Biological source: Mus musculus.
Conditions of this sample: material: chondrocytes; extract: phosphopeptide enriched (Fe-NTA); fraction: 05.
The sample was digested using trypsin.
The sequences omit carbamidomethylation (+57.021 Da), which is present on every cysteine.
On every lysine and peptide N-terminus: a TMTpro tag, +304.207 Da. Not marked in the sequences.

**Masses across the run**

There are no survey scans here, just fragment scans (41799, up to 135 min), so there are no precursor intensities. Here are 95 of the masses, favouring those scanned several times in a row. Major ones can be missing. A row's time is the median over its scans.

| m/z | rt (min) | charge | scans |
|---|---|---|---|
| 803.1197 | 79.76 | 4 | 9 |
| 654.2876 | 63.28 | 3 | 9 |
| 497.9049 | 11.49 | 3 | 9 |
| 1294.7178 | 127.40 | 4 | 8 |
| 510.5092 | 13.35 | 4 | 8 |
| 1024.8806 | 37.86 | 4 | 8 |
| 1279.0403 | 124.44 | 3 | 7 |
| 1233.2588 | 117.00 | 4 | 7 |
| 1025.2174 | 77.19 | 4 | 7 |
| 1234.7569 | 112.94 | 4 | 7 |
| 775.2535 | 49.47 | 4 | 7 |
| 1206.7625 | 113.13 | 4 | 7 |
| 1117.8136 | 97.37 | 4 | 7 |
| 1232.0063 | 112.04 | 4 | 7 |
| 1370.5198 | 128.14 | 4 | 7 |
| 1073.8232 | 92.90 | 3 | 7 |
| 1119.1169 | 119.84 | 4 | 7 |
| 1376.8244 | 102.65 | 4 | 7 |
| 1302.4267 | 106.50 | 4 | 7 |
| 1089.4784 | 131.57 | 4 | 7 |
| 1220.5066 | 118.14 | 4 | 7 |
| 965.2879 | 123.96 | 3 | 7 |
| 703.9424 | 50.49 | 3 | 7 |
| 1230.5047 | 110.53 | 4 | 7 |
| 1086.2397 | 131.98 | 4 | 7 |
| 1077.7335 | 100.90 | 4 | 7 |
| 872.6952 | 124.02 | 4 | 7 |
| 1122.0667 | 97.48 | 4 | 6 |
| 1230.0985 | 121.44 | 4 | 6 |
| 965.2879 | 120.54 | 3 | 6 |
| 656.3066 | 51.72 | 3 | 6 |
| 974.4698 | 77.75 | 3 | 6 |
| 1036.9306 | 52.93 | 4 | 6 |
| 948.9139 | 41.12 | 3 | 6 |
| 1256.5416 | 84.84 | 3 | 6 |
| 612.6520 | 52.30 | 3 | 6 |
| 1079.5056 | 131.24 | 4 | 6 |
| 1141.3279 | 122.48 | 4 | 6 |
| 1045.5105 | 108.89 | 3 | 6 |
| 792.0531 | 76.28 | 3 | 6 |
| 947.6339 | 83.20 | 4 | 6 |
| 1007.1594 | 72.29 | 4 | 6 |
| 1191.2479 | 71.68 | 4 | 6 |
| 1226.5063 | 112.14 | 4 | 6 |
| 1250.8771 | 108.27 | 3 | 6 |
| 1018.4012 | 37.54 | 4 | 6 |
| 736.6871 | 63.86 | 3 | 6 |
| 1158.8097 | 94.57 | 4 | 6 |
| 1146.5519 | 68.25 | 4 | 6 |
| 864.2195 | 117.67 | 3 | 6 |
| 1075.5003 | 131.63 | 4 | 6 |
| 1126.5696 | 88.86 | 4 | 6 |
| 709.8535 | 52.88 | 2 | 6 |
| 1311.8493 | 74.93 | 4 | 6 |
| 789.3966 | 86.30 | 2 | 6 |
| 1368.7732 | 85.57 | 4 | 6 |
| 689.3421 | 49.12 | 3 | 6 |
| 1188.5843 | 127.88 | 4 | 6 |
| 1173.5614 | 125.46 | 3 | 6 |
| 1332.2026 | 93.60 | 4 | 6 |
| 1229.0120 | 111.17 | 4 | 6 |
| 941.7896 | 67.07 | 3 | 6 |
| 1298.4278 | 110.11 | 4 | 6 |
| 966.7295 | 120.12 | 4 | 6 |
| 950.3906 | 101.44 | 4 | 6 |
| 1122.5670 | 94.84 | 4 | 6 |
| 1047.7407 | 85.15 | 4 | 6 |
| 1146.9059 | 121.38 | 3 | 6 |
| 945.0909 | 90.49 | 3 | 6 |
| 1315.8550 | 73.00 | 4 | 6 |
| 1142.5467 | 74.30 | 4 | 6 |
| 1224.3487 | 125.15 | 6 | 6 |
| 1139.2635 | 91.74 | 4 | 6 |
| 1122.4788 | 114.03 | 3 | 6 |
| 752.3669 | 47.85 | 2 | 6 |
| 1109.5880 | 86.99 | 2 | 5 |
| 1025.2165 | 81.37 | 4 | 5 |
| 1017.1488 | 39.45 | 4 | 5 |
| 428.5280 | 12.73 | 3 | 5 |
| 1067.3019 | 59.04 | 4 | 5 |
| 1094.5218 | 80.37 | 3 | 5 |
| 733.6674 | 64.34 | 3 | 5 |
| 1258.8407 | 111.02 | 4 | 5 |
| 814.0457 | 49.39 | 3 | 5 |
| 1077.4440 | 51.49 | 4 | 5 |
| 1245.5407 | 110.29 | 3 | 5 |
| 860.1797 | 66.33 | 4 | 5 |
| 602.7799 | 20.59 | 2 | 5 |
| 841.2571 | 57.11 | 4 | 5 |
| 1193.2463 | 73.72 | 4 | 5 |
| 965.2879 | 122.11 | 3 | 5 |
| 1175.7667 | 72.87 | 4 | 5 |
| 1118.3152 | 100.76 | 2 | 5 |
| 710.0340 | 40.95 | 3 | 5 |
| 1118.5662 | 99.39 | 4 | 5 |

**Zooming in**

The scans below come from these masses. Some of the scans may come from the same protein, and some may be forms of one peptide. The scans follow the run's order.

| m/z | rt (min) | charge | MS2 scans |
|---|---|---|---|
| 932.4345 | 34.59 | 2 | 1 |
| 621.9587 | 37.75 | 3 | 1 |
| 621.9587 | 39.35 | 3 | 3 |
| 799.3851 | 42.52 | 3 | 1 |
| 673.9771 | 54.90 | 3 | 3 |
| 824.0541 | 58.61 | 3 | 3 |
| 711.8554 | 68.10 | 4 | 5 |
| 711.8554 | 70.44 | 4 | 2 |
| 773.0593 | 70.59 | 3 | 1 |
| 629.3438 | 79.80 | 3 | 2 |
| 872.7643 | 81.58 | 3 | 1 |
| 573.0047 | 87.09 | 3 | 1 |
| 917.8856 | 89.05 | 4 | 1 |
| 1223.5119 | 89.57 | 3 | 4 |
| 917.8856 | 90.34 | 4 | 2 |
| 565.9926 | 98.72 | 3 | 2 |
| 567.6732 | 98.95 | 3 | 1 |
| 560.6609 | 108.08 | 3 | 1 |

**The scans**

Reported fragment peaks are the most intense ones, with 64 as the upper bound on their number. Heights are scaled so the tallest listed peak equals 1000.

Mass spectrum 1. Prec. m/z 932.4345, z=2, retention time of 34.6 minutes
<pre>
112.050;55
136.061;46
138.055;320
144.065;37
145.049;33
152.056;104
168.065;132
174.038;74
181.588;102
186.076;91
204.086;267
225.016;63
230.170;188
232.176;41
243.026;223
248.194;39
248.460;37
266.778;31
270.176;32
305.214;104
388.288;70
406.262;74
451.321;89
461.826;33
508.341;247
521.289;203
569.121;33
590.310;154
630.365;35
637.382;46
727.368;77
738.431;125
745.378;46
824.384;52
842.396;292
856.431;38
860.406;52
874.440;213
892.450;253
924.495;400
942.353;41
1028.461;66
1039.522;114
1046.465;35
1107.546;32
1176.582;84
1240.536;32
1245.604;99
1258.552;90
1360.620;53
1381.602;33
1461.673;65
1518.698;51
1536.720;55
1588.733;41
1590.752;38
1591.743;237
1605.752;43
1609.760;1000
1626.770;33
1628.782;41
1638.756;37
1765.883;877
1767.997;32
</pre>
Peak assignments: 451.321 = y1, 508.341 = y2, 637.382 = y3, 738.431 = y4, 924.495 = y6, 1039.522 = y7, 1176.582 = y8, 406.262 = b1, 521.289 = b2, 1245.604 = y9-98, 1360.620 = y10-98, 590.310 = b3-98, 727.368 = b4-98, 842.396 = b5-98, 1028.461 = b7-98, 1258.552 = b9-98, 305.214 = cleaved tag
Candidate: TDS[Phospho]HDGETEGK (confident)

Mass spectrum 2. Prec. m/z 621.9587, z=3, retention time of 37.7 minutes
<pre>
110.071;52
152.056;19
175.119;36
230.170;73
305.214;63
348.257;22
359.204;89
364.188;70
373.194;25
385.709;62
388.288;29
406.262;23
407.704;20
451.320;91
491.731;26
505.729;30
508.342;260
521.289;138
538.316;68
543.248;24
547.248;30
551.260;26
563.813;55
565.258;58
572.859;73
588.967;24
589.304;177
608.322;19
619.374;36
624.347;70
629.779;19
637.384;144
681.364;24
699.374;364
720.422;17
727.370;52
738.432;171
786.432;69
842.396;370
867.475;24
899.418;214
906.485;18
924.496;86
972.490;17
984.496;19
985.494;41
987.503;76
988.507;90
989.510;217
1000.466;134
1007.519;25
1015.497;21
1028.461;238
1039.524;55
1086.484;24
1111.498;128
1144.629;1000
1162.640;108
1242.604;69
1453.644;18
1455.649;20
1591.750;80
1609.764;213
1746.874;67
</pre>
The same neutral mass as scan 1, at another charge, but 3 min later. The peaks in common include scan 1's b1, b2, y1, y2, y3, y4, y6 and y7.
Peak assignments: 451.320 = y1, 508.342 = y2, 637.384 = y3, 738.432 = y4, 867.475 = y5, 924.496 = y6, 1039.524 = y7, 406.262 = b1, 521.289 = b2, 619.374 = y3-18, 720.422 = y4-18, 906.485 = y6-18, 727.370 = b4-98, 364.188 = b4-98^2+, 842.396 = b5-98, 899.418 = b6-98, 1028.461 = b7-98, 565.258 = b8-98^2+, 629.779 = b9-98^2+, 589.304 = prec-98^3+, 110.071 = immonium H, 305.214 = cleaved tag
Candidate: TDS[Phospho]HDGETEGK (confident)

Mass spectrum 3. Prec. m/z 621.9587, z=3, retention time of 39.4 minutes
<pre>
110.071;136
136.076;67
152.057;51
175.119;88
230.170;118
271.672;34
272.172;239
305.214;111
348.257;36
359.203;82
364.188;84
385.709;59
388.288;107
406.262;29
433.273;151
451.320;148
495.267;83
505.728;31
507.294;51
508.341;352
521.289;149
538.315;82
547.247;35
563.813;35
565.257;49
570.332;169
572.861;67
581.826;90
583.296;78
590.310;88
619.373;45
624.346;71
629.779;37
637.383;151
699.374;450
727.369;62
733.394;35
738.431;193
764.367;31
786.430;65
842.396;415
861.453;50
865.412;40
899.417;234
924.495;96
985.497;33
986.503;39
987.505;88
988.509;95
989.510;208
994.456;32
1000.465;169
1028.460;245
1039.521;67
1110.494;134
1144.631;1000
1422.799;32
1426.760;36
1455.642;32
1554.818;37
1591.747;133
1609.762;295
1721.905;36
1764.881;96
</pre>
Same precursor as scan 2, but 2 min later. The peaks in common include scan 2's b1, b2, y1, y2, y3, y4, y6 and y7.
Peak assignments: 451.320 = y1, 508.341 = y2, 637.383 = y3, 738.431 = y4, 924.495 = y6, 1039.521 = y7, 406.262 = b1, 521.289 = b2, 619.373 = y3-18, 590.310 = b3-98, 727.369 = b4-98, 364.188 = b4-98^2+, 842.396 = b5-98, 899.417 = b6-98, 1028.460 = b7-98, 565.257 = b8-98^2+, 629.779 = b9-98^2+, 110.071 = immonium H, 305.214 = cleaved tag
Candidate: TDS[Phospho]HDGETEGK (confident)

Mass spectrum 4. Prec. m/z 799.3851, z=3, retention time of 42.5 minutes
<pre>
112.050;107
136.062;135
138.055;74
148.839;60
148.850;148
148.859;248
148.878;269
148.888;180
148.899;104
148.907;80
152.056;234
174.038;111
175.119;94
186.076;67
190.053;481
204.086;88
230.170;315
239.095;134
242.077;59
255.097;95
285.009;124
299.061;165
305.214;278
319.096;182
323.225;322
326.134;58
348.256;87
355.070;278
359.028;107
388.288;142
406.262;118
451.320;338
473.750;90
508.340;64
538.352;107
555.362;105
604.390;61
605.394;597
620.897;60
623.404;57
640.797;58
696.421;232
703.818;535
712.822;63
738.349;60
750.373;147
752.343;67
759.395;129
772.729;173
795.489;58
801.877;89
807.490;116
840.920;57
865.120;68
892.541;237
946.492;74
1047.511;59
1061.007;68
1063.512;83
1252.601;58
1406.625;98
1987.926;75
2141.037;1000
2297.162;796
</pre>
Peak assignments: 451.320 = y1, 538.352 = y2, 696.421 = y4, 795.489 = y5, 892.541 = y6, 406.262 = b1, 946.492 = b6, 473.750 = b6^2+, 640.797 = b9^2+, 840.920 = y14-98^2+, 1406.625 = b11-98, 703.818 = b11-98^2+, 752.343 = b12-98^2+, 801.877 = b13-98^2+, 305.214 = cleaved tag
Candidate: TPDRGDCSSGS[Phospho]PVGTSK (probable)

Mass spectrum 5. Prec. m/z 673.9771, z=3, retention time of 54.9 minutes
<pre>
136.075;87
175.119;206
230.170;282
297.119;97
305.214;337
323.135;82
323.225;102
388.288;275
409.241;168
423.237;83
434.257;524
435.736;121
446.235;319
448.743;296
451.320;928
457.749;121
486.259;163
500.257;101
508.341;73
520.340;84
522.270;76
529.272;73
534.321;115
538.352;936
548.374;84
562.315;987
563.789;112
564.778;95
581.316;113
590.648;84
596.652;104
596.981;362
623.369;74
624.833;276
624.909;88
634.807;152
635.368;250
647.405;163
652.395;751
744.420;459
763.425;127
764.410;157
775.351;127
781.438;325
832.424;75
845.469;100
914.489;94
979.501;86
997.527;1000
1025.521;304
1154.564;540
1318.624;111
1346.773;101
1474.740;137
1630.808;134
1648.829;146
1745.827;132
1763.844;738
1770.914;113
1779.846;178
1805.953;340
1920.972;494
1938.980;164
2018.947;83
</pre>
Peak assignments: 451.320 = y1, 538.352 = y2, 652.395 = y3, 781.438 = y4, 434.257 = b1, 562.315 = b2, 520.340 = y2-18, 635.368 = y3-17, 763.425 = y4-18, 764.410 = y4-17, 979.501 = y6-98, 744.420 = b4-98, 845.469 = b5-98, 534.321 = a2, 647.405 = a3, 305.214 = cleaved tag
Candidate: EQLS[Phospho]TS[Phospho]EENSK (probable) / EQLST[Phospho]S[Phospho]EENSK (unlikely)

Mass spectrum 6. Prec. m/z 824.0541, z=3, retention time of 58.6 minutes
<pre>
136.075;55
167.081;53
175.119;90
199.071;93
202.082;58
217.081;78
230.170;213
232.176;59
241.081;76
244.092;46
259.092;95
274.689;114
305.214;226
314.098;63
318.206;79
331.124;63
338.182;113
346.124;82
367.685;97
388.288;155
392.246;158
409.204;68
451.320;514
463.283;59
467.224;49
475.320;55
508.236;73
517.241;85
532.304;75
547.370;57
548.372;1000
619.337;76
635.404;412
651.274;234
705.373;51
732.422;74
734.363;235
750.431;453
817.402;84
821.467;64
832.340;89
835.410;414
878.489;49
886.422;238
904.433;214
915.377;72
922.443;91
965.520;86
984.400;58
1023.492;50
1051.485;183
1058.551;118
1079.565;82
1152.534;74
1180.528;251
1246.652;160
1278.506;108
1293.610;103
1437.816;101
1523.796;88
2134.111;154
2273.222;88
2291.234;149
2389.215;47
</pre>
Peak assignments: 451.320 = y1, 548.372 = y2, 274.689 = y2^2+, 635.404 = y3, 318.206 = y3^2+, 750.431 = y4, 878.489 = y5, 965.520 = y6, 1079.565 = y7, 392.246 = b1, 463.283 = b2, 832.340 = b5, 1278.506 = b9, 732.422 = y4-18, 532.304 = b3-98, 619.337 = b4-98, 734.363 = b5-98, 835.410 = b6-98, 915.377 = b6-18, 922.443 = b7-98, 1051.485 = b8-98, 1180.528 = b9-98, 1293.610 = b10-98, 199.071 = int DT-18, 202.082 = int NS, 217.081 = int DT, 241.081 = int EE-18, 244.092 = int QD, 259.092 = int EE, 331.124 = int SQD, 346.124 = int SEE, 305.214 = cleaved tag
Candidate: SAS[Phospho]SDTSEELNSQDSPK (likely) / SASS[Phospho]DTSEELNSQDSPK (unlikely)

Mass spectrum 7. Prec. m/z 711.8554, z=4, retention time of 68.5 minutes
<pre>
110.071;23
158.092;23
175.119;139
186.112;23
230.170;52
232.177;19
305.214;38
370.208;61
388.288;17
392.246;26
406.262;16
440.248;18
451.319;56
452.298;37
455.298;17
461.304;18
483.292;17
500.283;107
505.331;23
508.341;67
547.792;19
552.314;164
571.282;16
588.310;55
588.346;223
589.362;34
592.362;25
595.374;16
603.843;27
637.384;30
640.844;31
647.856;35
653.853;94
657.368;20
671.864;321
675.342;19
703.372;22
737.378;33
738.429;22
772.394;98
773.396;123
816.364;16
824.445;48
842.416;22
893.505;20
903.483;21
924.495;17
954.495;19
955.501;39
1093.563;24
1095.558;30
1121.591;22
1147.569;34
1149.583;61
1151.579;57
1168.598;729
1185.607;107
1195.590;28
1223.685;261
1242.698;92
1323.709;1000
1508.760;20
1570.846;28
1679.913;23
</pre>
Against scan 1, this peptide measures about 980.54 Da heavier. Shared peaks include scan 1's y1, y2, y3, y4 and y6.
Peak assignments: 451.319 = y1, 508.341 = y2, 637.384 = y3, 738.429 = y4, 924.495 = y6, 461.304 = b2, 589.362 = b3, 903.483 = b6, 1570.846 = b12-98, 110.071 = immonium H, 305.214 = cleaved tag
Candidate: VGQAQDILRTDS[Phospho]HDGETEGK (likely) / VGQAQDILRT[Phospho]DSHDGETEGK (unlikely)

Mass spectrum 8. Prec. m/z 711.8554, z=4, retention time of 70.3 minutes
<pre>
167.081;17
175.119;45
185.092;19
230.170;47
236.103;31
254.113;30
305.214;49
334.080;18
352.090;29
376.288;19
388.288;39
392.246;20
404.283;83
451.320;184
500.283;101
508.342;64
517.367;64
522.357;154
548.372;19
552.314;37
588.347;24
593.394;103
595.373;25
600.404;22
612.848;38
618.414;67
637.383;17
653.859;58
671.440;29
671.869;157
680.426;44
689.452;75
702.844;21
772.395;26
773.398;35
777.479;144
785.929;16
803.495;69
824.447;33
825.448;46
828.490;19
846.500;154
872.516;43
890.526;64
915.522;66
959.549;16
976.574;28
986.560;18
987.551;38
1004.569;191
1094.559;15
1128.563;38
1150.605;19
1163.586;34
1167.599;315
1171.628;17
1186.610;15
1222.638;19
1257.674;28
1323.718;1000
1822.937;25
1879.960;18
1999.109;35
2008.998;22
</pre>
Relative to scan 1, this peptide measures about 980.54 Da heavier. The peaks in common include that scan's y1, y2 and y3.
Peak assignments: 451.320 = y1, 508.342 = y2, 637.383 = y3, 404.283 = b1, 785.929 = b12-98^2+, 1822.937 = b14-98, 1879.960 = b15-98, 2008.998 = b16-98, 376.288 = a1, 305.214 = cleaved tag
Candidate: VGQAQDILRTDS[Phospho]HDGETEGK (likely) / VGQAQDILRT[Phospho]DSHDGETEGK (unlikely)

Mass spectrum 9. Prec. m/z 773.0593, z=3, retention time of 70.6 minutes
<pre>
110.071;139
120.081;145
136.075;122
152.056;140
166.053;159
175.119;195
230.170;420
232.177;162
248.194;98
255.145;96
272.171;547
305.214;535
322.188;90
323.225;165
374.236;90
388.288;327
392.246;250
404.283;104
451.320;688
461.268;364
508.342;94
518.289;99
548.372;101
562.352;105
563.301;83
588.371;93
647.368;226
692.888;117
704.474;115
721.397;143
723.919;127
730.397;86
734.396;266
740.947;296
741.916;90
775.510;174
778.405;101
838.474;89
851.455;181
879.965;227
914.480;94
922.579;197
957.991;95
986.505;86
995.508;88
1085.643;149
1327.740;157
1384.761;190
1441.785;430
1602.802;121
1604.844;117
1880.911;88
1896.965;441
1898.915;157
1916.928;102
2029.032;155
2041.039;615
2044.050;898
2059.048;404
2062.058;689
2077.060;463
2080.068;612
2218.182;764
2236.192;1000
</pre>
Peak assignments: 175.119 = y1, 272.171 = y2, 704.474 = y3, 775.510 = y4, 922.579 = y5, 1085.643 = y6, 1327.740 = y9, 1384.761 = y10, 692.888 = y10^2+, 1441.785 = y11, 721.397 = y11^2+, 1604.844 = y12, 851.455 = y13^2+, 879.965 = y14^2+, 392.246 = b1, 255.145 = y2-17, 914.480 = y15-98^2+, 461.268 = b2-98, 518.289 = b3-98, 778.405 = b5-98, 120.081 = immonium F, 136.075 = immonium Y, 305.214 = cleaved tag
Candidate: SS[Phospho]GPYGGGGQYFAKPR (confident)

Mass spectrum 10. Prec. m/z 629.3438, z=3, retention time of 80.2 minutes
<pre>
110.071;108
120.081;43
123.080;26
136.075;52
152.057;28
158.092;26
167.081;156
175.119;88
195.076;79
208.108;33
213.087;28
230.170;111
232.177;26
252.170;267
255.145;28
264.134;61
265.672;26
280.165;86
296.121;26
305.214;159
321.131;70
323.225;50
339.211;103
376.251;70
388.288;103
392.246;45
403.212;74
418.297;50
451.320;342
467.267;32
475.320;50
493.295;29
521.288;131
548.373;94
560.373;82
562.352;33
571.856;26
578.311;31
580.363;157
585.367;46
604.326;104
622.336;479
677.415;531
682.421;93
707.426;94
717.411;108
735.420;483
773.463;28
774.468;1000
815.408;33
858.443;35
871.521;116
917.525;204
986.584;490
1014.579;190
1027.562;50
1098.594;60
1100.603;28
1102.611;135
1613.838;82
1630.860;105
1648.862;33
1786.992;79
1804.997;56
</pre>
Peak assignments: 451.320 = y1, 580.363 = y2, 677.415 = y3, 339.211 = y3^2+, 774.468 = y4, 871.521 = y5, 392.246 = b1, 521.288 = b2, 622.336 = b3, 735.420 = b4, 562.352 = y2-18, 604.326 = b3-18, 717.411 = b4-18, 917.525 = b6-98, 1014.579 = b7-98, 493.295 = a2, 707.426 = a4, 305.214 = cleaved tag
Candidate: SETILS[Phospho]PPPEK (confident)

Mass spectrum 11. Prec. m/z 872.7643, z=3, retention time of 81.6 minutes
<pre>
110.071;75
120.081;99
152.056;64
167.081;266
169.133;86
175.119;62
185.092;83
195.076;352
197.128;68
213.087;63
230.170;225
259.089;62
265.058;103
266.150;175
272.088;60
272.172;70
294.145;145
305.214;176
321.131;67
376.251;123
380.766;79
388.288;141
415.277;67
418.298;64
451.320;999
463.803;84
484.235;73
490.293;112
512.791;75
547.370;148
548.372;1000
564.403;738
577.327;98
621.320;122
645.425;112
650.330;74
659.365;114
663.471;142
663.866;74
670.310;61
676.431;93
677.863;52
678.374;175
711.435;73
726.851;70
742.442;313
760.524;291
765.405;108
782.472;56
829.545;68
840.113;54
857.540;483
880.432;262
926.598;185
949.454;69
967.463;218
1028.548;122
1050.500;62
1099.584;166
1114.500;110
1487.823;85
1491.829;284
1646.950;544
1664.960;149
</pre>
Peak assignments: 451.320 = y1, 564.403 = y2, 663.471 = y3, 760.524 = y4, 380.766 = y4^2+, 512.791 = y6^2+, 376.251 = b1, 490.293 = b2, 577.327 = b3, 678.374 = b4, 765.405 = b5, 880.432 = b6, 967.463 = b7, 1114.500 = b8, 829.545 = y5-98, 415.277 = y5-98^2+, 926.598 = y6-98, 463.803 = y6-98^2+, 949.454 = b7-18, 1050.500 = b8-64, 120.081 = immonium F, 305.214 = cleaved tag
Candidate: ANSTSDSM[Oxidation]FTETPS[Phospho]PVLK (confident)

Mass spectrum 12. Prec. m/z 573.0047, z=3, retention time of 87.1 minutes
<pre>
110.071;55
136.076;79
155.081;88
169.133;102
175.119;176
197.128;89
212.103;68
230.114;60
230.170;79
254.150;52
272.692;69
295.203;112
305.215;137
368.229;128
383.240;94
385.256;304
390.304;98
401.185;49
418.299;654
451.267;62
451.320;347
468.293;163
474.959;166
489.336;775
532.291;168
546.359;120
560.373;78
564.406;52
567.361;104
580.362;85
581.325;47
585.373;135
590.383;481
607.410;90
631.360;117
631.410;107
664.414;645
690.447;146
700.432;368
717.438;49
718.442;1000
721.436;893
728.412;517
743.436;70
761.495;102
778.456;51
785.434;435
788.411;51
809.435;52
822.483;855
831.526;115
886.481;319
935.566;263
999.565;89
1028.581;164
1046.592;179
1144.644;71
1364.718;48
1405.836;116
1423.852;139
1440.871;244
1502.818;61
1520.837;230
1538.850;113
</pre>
Peak assignments: 175.119 = y1, 385.256 = y3, 532.291 = y4, 631.360 = y5, 728.412 = y6, 785.434 = y7, 886.481 = y8, 999.565 = y9, 418.299 = b1, 489.336 = b2, 590.383 = b3, 718.442 = b4, 831.526 = b5, 368.229 = y3-17, 468.293 = y4-64, 567.361 = y5-64, 664.414 = y6-64, 721.436 = y7-64, 822.483 = y8-64, 935.566 = y9-64, 700.432 = b4-18, 390.304 = a1, 690.447 = a4, 155.081 = int GP, 169.133 = int PV-28, 197.128 = int PV, 212.103 = int TQ-18, 230.114 = int TQ, 254.150 = int GPV, 401.185 = int GPVM[Oxidation], 305.215 = cleaved tag
Candidate: LATQLTGPVM[Oxidation]PIR (confident)

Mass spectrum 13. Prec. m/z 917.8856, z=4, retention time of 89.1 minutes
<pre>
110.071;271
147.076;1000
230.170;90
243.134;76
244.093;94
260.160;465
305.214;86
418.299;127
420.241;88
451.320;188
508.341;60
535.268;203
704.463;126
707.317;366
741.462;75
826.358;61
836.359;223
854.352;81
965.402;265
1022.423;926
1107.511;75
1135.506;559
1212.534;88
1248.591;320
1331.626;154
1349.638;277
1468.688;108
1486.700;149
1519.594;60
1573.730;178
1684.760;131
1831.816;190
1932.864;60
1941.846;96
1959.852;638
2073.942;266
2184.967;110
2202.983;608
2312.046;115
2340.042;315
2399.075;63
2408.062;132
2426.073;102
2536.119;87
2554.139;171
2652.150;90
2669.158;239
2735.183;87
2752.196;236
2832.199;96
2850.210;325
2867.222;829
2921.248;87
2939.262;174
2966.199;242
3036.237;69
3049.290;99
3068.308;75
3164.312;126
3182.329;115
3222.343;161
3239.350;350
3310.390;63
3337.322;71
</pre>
Peak assignments: 147.076 = y1, 260.160 = y2, 420.241 = b1, 535.268 = b2, 707.317 = b4, 836.359 = b5, 965.402 = b6, 1022.423 = b7, 1135.506 = b8, 1248.591 = b9, 1349.638 = b10, 1486.700 = b11, 1573.730 = b12, 1831.816 = b14, 2073.942 = b16, 2202.983 = b17, 2340.042 = b18, 2966.199 = b23, 243.134 = y2-17, 2735.183 = y25-98, 1331.626 = b10-18, 1468.688 = b11-18, 1684.760 = b13-18, 2184.967 = b17-18, 2652.150 = b21-98, 2939.262 = b24-98, 3068.308 = b25-98, 1107.511 = a8, 2312.046 = a18, 244.093 = int QD, 110.071 = immonium H, 305.214 = cleaved tag
Candidate: DDGDEEGLLTHSEEELEHS[Phospho]QDTDAEDGALQ (likely) / DDGDEEGLLTHSEEELEHSQDT[Phospho]DAEDGALQ (unlikely)

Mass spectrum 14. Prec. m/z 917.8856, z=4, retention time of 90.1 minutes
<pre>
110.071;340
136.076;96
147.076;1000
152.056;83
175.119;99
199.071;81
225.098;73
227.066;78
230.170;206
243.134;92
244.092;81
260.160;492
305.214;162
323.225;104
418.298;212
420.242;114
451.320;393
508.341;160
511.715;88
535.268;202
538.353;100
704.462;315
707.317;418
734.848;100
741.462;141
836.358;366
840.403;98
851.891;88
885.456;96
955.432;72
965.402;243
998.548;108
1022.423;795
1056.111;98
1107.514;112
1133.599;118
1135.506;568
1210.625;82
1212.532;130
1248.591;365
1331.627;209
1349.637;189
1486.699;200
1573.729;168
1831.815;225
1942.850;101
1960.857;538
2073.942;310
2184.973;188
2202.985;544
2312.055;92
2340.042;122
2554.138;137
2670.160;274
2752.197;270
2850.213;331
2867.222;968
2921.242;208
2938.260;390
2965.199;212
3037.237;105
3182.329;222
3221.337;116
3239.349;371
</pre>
Peak assignments: 147.076 = y1, 260.160 = y2, 420.242 = b1, 535.268 = b2, 707.317 = b4, 836.358 = b5, 965.402 = b6, 1022.423 = b7, 1135.506 = b8, 1248.591 = b9, 1349.637 = b10, 1486.699 = b11, 1573.729 = b12, 851.891 = b13^2+, 1831.815 = b14, 1960.857 = b15, 2073.942 = b16, 2202.985 = b17, 2340.042 = b18, 2670.160 = b21, 3037.237 = b24, 243.134 = y2-17, 1331.627 = b10-18, 734.848 = b11-18^2+, 1942.850 = b15-18, 2184.973 = b17-18, 1107.514 = a8, 2312.055 = a18, 225.098 = int HS, 244.092 = int QD, 110.071 = immonium H, 305.214 = cleaved tag
Candidate: DDGDEEGLLTHSEEELEHSQDT[Phospho]DAEDGALQ (possible) / DDGDEEGLLTHSEEELEHS[Phospho]QDTDAEDGALQ (possible)

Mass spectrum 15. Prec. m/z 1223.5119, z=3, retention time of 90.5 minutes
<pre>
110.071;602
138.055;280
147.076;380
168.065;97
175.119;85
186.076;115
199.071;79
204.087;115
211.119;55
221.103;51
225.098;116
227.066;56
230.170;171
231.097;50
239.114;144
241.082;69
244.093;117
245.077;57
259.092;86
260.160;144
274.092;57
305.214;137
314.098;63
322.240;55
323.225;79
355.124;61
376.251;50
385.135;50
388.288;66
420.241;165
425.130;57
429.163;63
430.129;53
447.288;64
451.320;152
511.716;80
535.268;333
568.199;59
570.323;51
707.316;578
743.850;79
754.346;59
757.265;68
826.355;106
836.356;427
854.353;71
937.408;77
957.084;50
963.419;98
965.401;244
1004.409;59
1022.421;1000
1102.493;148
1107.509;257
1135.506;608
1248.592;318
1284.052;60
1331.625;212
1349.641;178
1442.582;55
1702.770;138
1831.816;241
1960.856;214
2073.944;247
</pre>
Peak assignments: 147.076 = y1, 260.160 = y2, 420.241 = b1, 535.268 = b2, 707.316 = b4, 836.356 = b5, 965.401 = b6, 1022.421 = b7, 1135.506 = b8, 1248.592 = b9, 1349.641 = b10, 743.850 = b11^2+, 1702.770 = b13, 1831.816 = b14, 1960.856 = b15, 2073.944 = b16, 1004.409 = b7-18, 1331.625 = b10-18, 937.408 = a6, 1107.509 = a8, 211.119 = int TH-28, 221.103 = int TH-18, 225.098 = int HS, 227.066 = int DE-18, 231.097 = int EE-28, 239.114 = int TH, 241.082 = int EE-18, 244.093 = int QD, 245.077 = int DE, 259.092 = int EE, 110.071 = immonium H, 305.214 = cleaved tag
Candidate: DDGDEEGLLTHSEEELEHS[Phospho]QDTDAEDGALQ (likely) / DDGDEEGLLTHSEEELEHSQDT[Phospho]DAEDGALQ (unlikely)

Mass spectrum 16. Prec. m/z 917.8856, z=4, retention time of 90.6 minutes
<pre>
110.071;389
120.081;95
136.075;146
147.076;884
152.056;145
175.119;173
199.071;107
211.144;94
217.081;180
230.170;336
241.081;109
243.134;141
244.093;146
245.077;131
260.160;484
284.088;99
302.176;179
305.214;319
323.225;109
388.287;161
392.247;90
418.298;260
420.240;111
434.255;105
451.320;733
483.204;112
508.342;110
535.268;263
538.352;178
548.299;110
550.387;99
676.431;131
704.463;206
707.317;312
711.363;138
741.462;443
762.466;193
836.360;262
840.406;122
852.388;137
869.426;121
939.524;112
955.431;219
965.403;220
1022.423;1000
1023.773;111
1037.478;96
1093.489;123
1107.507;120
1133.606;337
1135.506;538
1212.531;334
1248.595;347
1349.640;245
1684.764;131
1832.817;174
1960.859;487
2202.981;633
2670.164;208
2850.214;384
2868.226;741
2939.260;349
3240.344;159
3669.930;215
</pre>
Peak assignments: 147.076 = y1, 260.160 = y2, 420.240 = b1, 535.268 = b2, 707.317 = b4, 836.360 = b5, 965.403 = b6, 1022.423 = b7, 1135.506 = b8, 1248.595 = b9, 1349.640 = b10, 1960.859 = b15, 1037.478 = b16^2+, 2202.981 = b17, 852.388 = b20^3+, 2670.164 = b21, 243.134 = y2-17, 1684.764 = b13-18, 2868.226 = b23-98, 2939.260 = b24-98, 3240.344 = b27-98, 392.247 = a1, 1107.507 = a8, 199.071 = int SE-18, 217.081 = int SE, 244.093 = int QD, 245.077 = int DE, 110.071 = immonium H, 305.214 = cleaved tag
Candidate: DDGDEEGLLTHSEEELEHSQDT[Phospho]DAEDGALQ (possible) / DDGDEEGLLTHSEEELEHS[Phospho]QDTDAEDGALQ (possible)

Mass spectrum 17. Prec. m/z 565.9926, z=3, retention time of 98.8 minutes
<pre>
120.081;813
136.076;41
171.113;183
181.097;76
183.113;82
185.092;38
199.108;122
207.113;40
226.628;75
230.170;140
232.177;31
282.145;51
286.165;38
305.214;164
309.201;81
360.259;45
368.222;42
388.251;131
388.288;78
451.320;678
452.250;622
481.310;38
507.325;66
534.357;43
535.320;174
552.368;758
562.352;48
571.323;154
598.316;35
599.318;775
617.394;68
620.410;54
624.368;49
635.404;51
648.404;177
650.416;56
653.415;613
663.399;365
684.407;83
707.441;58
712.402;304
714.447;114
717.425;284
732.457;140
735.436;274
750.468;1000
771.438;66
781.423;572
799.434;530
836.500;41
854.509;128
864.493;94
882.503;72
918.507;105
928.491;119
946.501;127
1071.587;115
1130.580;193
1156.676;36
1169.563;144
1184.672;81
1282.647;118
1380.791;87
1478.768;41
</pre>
Peak assignments: 451.320 = y1, 552.368 = y2, 653.415 = y3, 750.468 = y4, 452.250 = b1, 599.318 = b2, 712.402 = b3, 799.434 = b4, 946.501 = b5, 534.357 = y2-18, 635.404 = y3-18, 732.457 = y4-18, 535.320 = b2-64, 648.404 = b3-64, 735.436 = b4-64, 781.423 = b4-18, 882.503 = b5-64, 928.491 = b5-18, 571.323 = a2, 684.407 = a3, 771.438 = a4, 918.507 = a5, 171.113 = int PT-28, 181.097 = int PT-18, 199.108 = int PT, 120.081 = immonium F, 305.214 = cleaved tag
Candidate: M[Oxidation]FLSFPTTK (confident)

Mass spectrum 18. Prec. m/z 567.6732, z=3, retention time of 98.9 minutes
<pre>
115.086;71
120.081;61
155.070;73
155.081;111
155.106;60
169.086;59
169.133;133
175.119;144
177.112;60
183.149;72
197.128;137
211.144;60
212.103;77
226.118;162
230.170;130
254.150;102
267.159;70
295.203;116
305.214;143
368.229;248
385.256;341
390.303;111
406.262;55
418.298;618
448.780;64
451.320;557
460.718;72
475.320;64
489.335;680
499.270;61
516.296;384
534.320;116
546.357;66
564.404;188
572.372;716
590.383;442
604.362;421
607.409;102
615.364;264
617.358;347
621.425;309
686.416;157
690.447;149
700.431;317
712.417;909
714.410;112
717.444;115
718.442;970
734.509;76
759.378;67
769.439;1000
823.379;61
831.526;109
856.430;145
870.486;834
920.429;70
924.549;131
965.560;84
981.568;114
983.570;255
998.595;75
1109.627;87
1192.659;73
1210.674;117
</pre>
Compared with scan 12, this peptide measures about 15.99 Da lighter. Shared peaks include that scan's b1, b2, b3, b4, b5, y1 and y3. Shifted by that mass: that scan's y4 to 516.296, y5 to 615.364, y6 to 712.417, y7 to 769.439, y8 to 870.486.
Peak assignments: 175.119 = y1, 385.256 = y3, 516.296 = y4, 615.364 = y5, 712.417 = y6, 769.439 = y7, 870.486 = y8, 983.570 = y9, 418.298 = b1, 489.335 = b2, 590.383 = b3, 718.442 = b4, 831.526 = b5, 368.229 = y3-17, 499.270 = y4-17, 965.560 = y9-18, 572.372 = b3-18, 700.431 = b4-18, 390.303 = a1, 690.447 = a4, 155.081 = int GP, 169.133 = int PV-28, 183.149 = int PI-28, 197.128 = int PV, 211.144 = int PI, 254.150 = int GPV, 305.214 = cleaved tag
Candidate: LATQLTGPVMPIR (confident)

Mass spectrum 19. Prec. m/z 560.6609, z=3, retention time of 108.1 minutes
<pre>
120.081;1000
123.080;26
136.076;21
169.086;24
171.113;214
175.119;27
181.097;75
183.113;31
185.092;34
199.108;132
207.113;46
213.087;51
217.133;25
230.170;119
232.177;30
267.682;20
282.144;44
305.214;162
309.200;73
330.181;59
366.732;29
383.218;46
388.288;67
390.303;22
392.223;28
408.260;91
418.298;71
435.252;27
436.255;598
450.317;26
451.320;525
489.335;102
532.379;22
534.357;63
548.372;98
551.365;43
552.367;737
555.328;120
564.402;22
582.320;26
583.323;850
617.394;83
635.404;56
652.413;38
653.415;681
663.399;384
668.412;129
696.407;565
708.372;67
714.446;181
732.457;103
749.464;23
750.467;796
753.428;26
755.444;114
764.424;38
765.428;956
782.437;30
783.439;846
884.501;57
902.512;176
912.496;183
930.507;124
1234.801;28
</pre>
Against scan 17, the neutral mass is about 16.00 Da lighter. Recurring here: scan 17's y1, y2, y3 and y4. Shifted by that mass: scan 17's b1 to 436.255, b2 to 583.323, b3 to 696.407, b4 to 783.439, b5 to 930.507.
Peak assignments: 451.320 = y1, 552.367 = y2, 653.415 = y3, 750.467 = y4, 436.255 = b1, 583.323 = b2, 696.407 = b3, 783.439 = b4, 930.507 = b5, 534.357 = y2-18, 267.682 = y2-18^2+, 635.404 = y3-18, 732.457 = y4-18, 366.732 = y4-18^2+, 765.428 = b4-18, 912.496 = b5-18, 408.260 = a1, 555.328 = a2, 668.412 = a3, 755.444 = a4, 902.512 = a5, 171.113 = int PT-28, 181.097 = int PT-18, 199.108 = int PT, 120.081 = immonium F, 305.214 = cleaved tag
Candidate: MFLSFPTTK (confident)

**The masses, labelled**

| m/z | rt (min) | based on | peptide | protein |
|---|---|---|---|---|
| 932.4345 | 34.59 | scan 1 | TDS[Phospho]HDGETEGK | Dok1 |
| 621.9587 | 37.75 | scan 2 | TDS[Phospho]HDGETEGK | Dok1 |
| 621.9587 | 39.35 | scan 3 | TDS[Phospho]HDGETEGK | Dok1 |
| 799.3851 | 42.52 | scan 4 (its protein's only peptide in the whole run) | TPDRGDCSSGS[Phospho]PVGTSK | Nsd1 (rests on one peptide) |
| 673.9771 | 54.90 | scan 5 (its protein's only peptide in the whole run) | EQLS[Phospho]TS[Phospho]EENSK (site uncertain) | CSN1S2 of Bos taurus, a contaminant (rests on one peptide) |
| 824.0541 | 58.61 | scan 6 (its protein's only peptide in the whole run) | SAS[Phospho]SDTSEELNSQDSPK (site uncertain) | Nherf1 (rests on one peptide) |
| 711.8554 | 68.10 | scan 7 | VGQAQDILRTDS[Phospho]HDGETEGK (site uncertain) | Dok1 |
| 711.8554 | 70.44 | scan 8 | VGQAQDILRTDS[Phospho]HDGETEGK (site uncertain) | Dok1 |
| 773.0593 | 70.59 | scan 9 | SS[Phospho]GPYGGGGQYFAKPR | Hnrnpa1 |
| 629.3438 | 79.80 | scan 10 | SETILS[Phospho]PPPEK | Macroh2a2 |
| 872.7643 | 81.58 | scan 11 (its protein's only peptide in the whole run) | ANSTSDSM[Oxidation]FTETPS[Phospho]PVLK | Cdc42ep3 (rests on one peptide) |
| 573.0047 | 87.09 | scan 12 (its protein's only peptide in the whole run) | LATQLTGPVM[Oxidation]PIR | Rpl13 (rests on one peptide) |
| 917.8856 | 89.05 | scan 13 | DDGDEEGLLTHSEEELEHS[Phospho]QDTDAEDGALQ (site uncertain) | Raly |
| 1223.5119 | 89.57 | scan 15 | DDGDEEGLLTHSEEELEHS[Phospho]QDTDAEDGALQ (site uncertain) | Raly |
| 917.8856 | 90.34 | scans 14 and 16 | DDGDEEGLLTHSEEELEHSQDT[Phospho]DAEDGALQ (site uncertain) | Raly |
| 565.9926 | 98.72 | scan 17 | M[Oxidation]FLSFPTTK | HBA of Bos taurus (or a close relative), a contaminant |
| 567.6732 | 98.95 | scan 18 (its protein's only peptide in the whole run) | LATQLTGPVMPIR | Rpl13 (rests on one peptide) |
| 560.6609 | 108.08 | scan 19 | MFLSFPTTK | HBA of Bos taurus (or a close relative), a contaminant |

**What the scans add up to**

- Scans 1, 2, 3, 7 and 8: 2 peptides of Docking protein 1 (Dok1, P97465). These scans cover residues 258-277 of its 482 residues.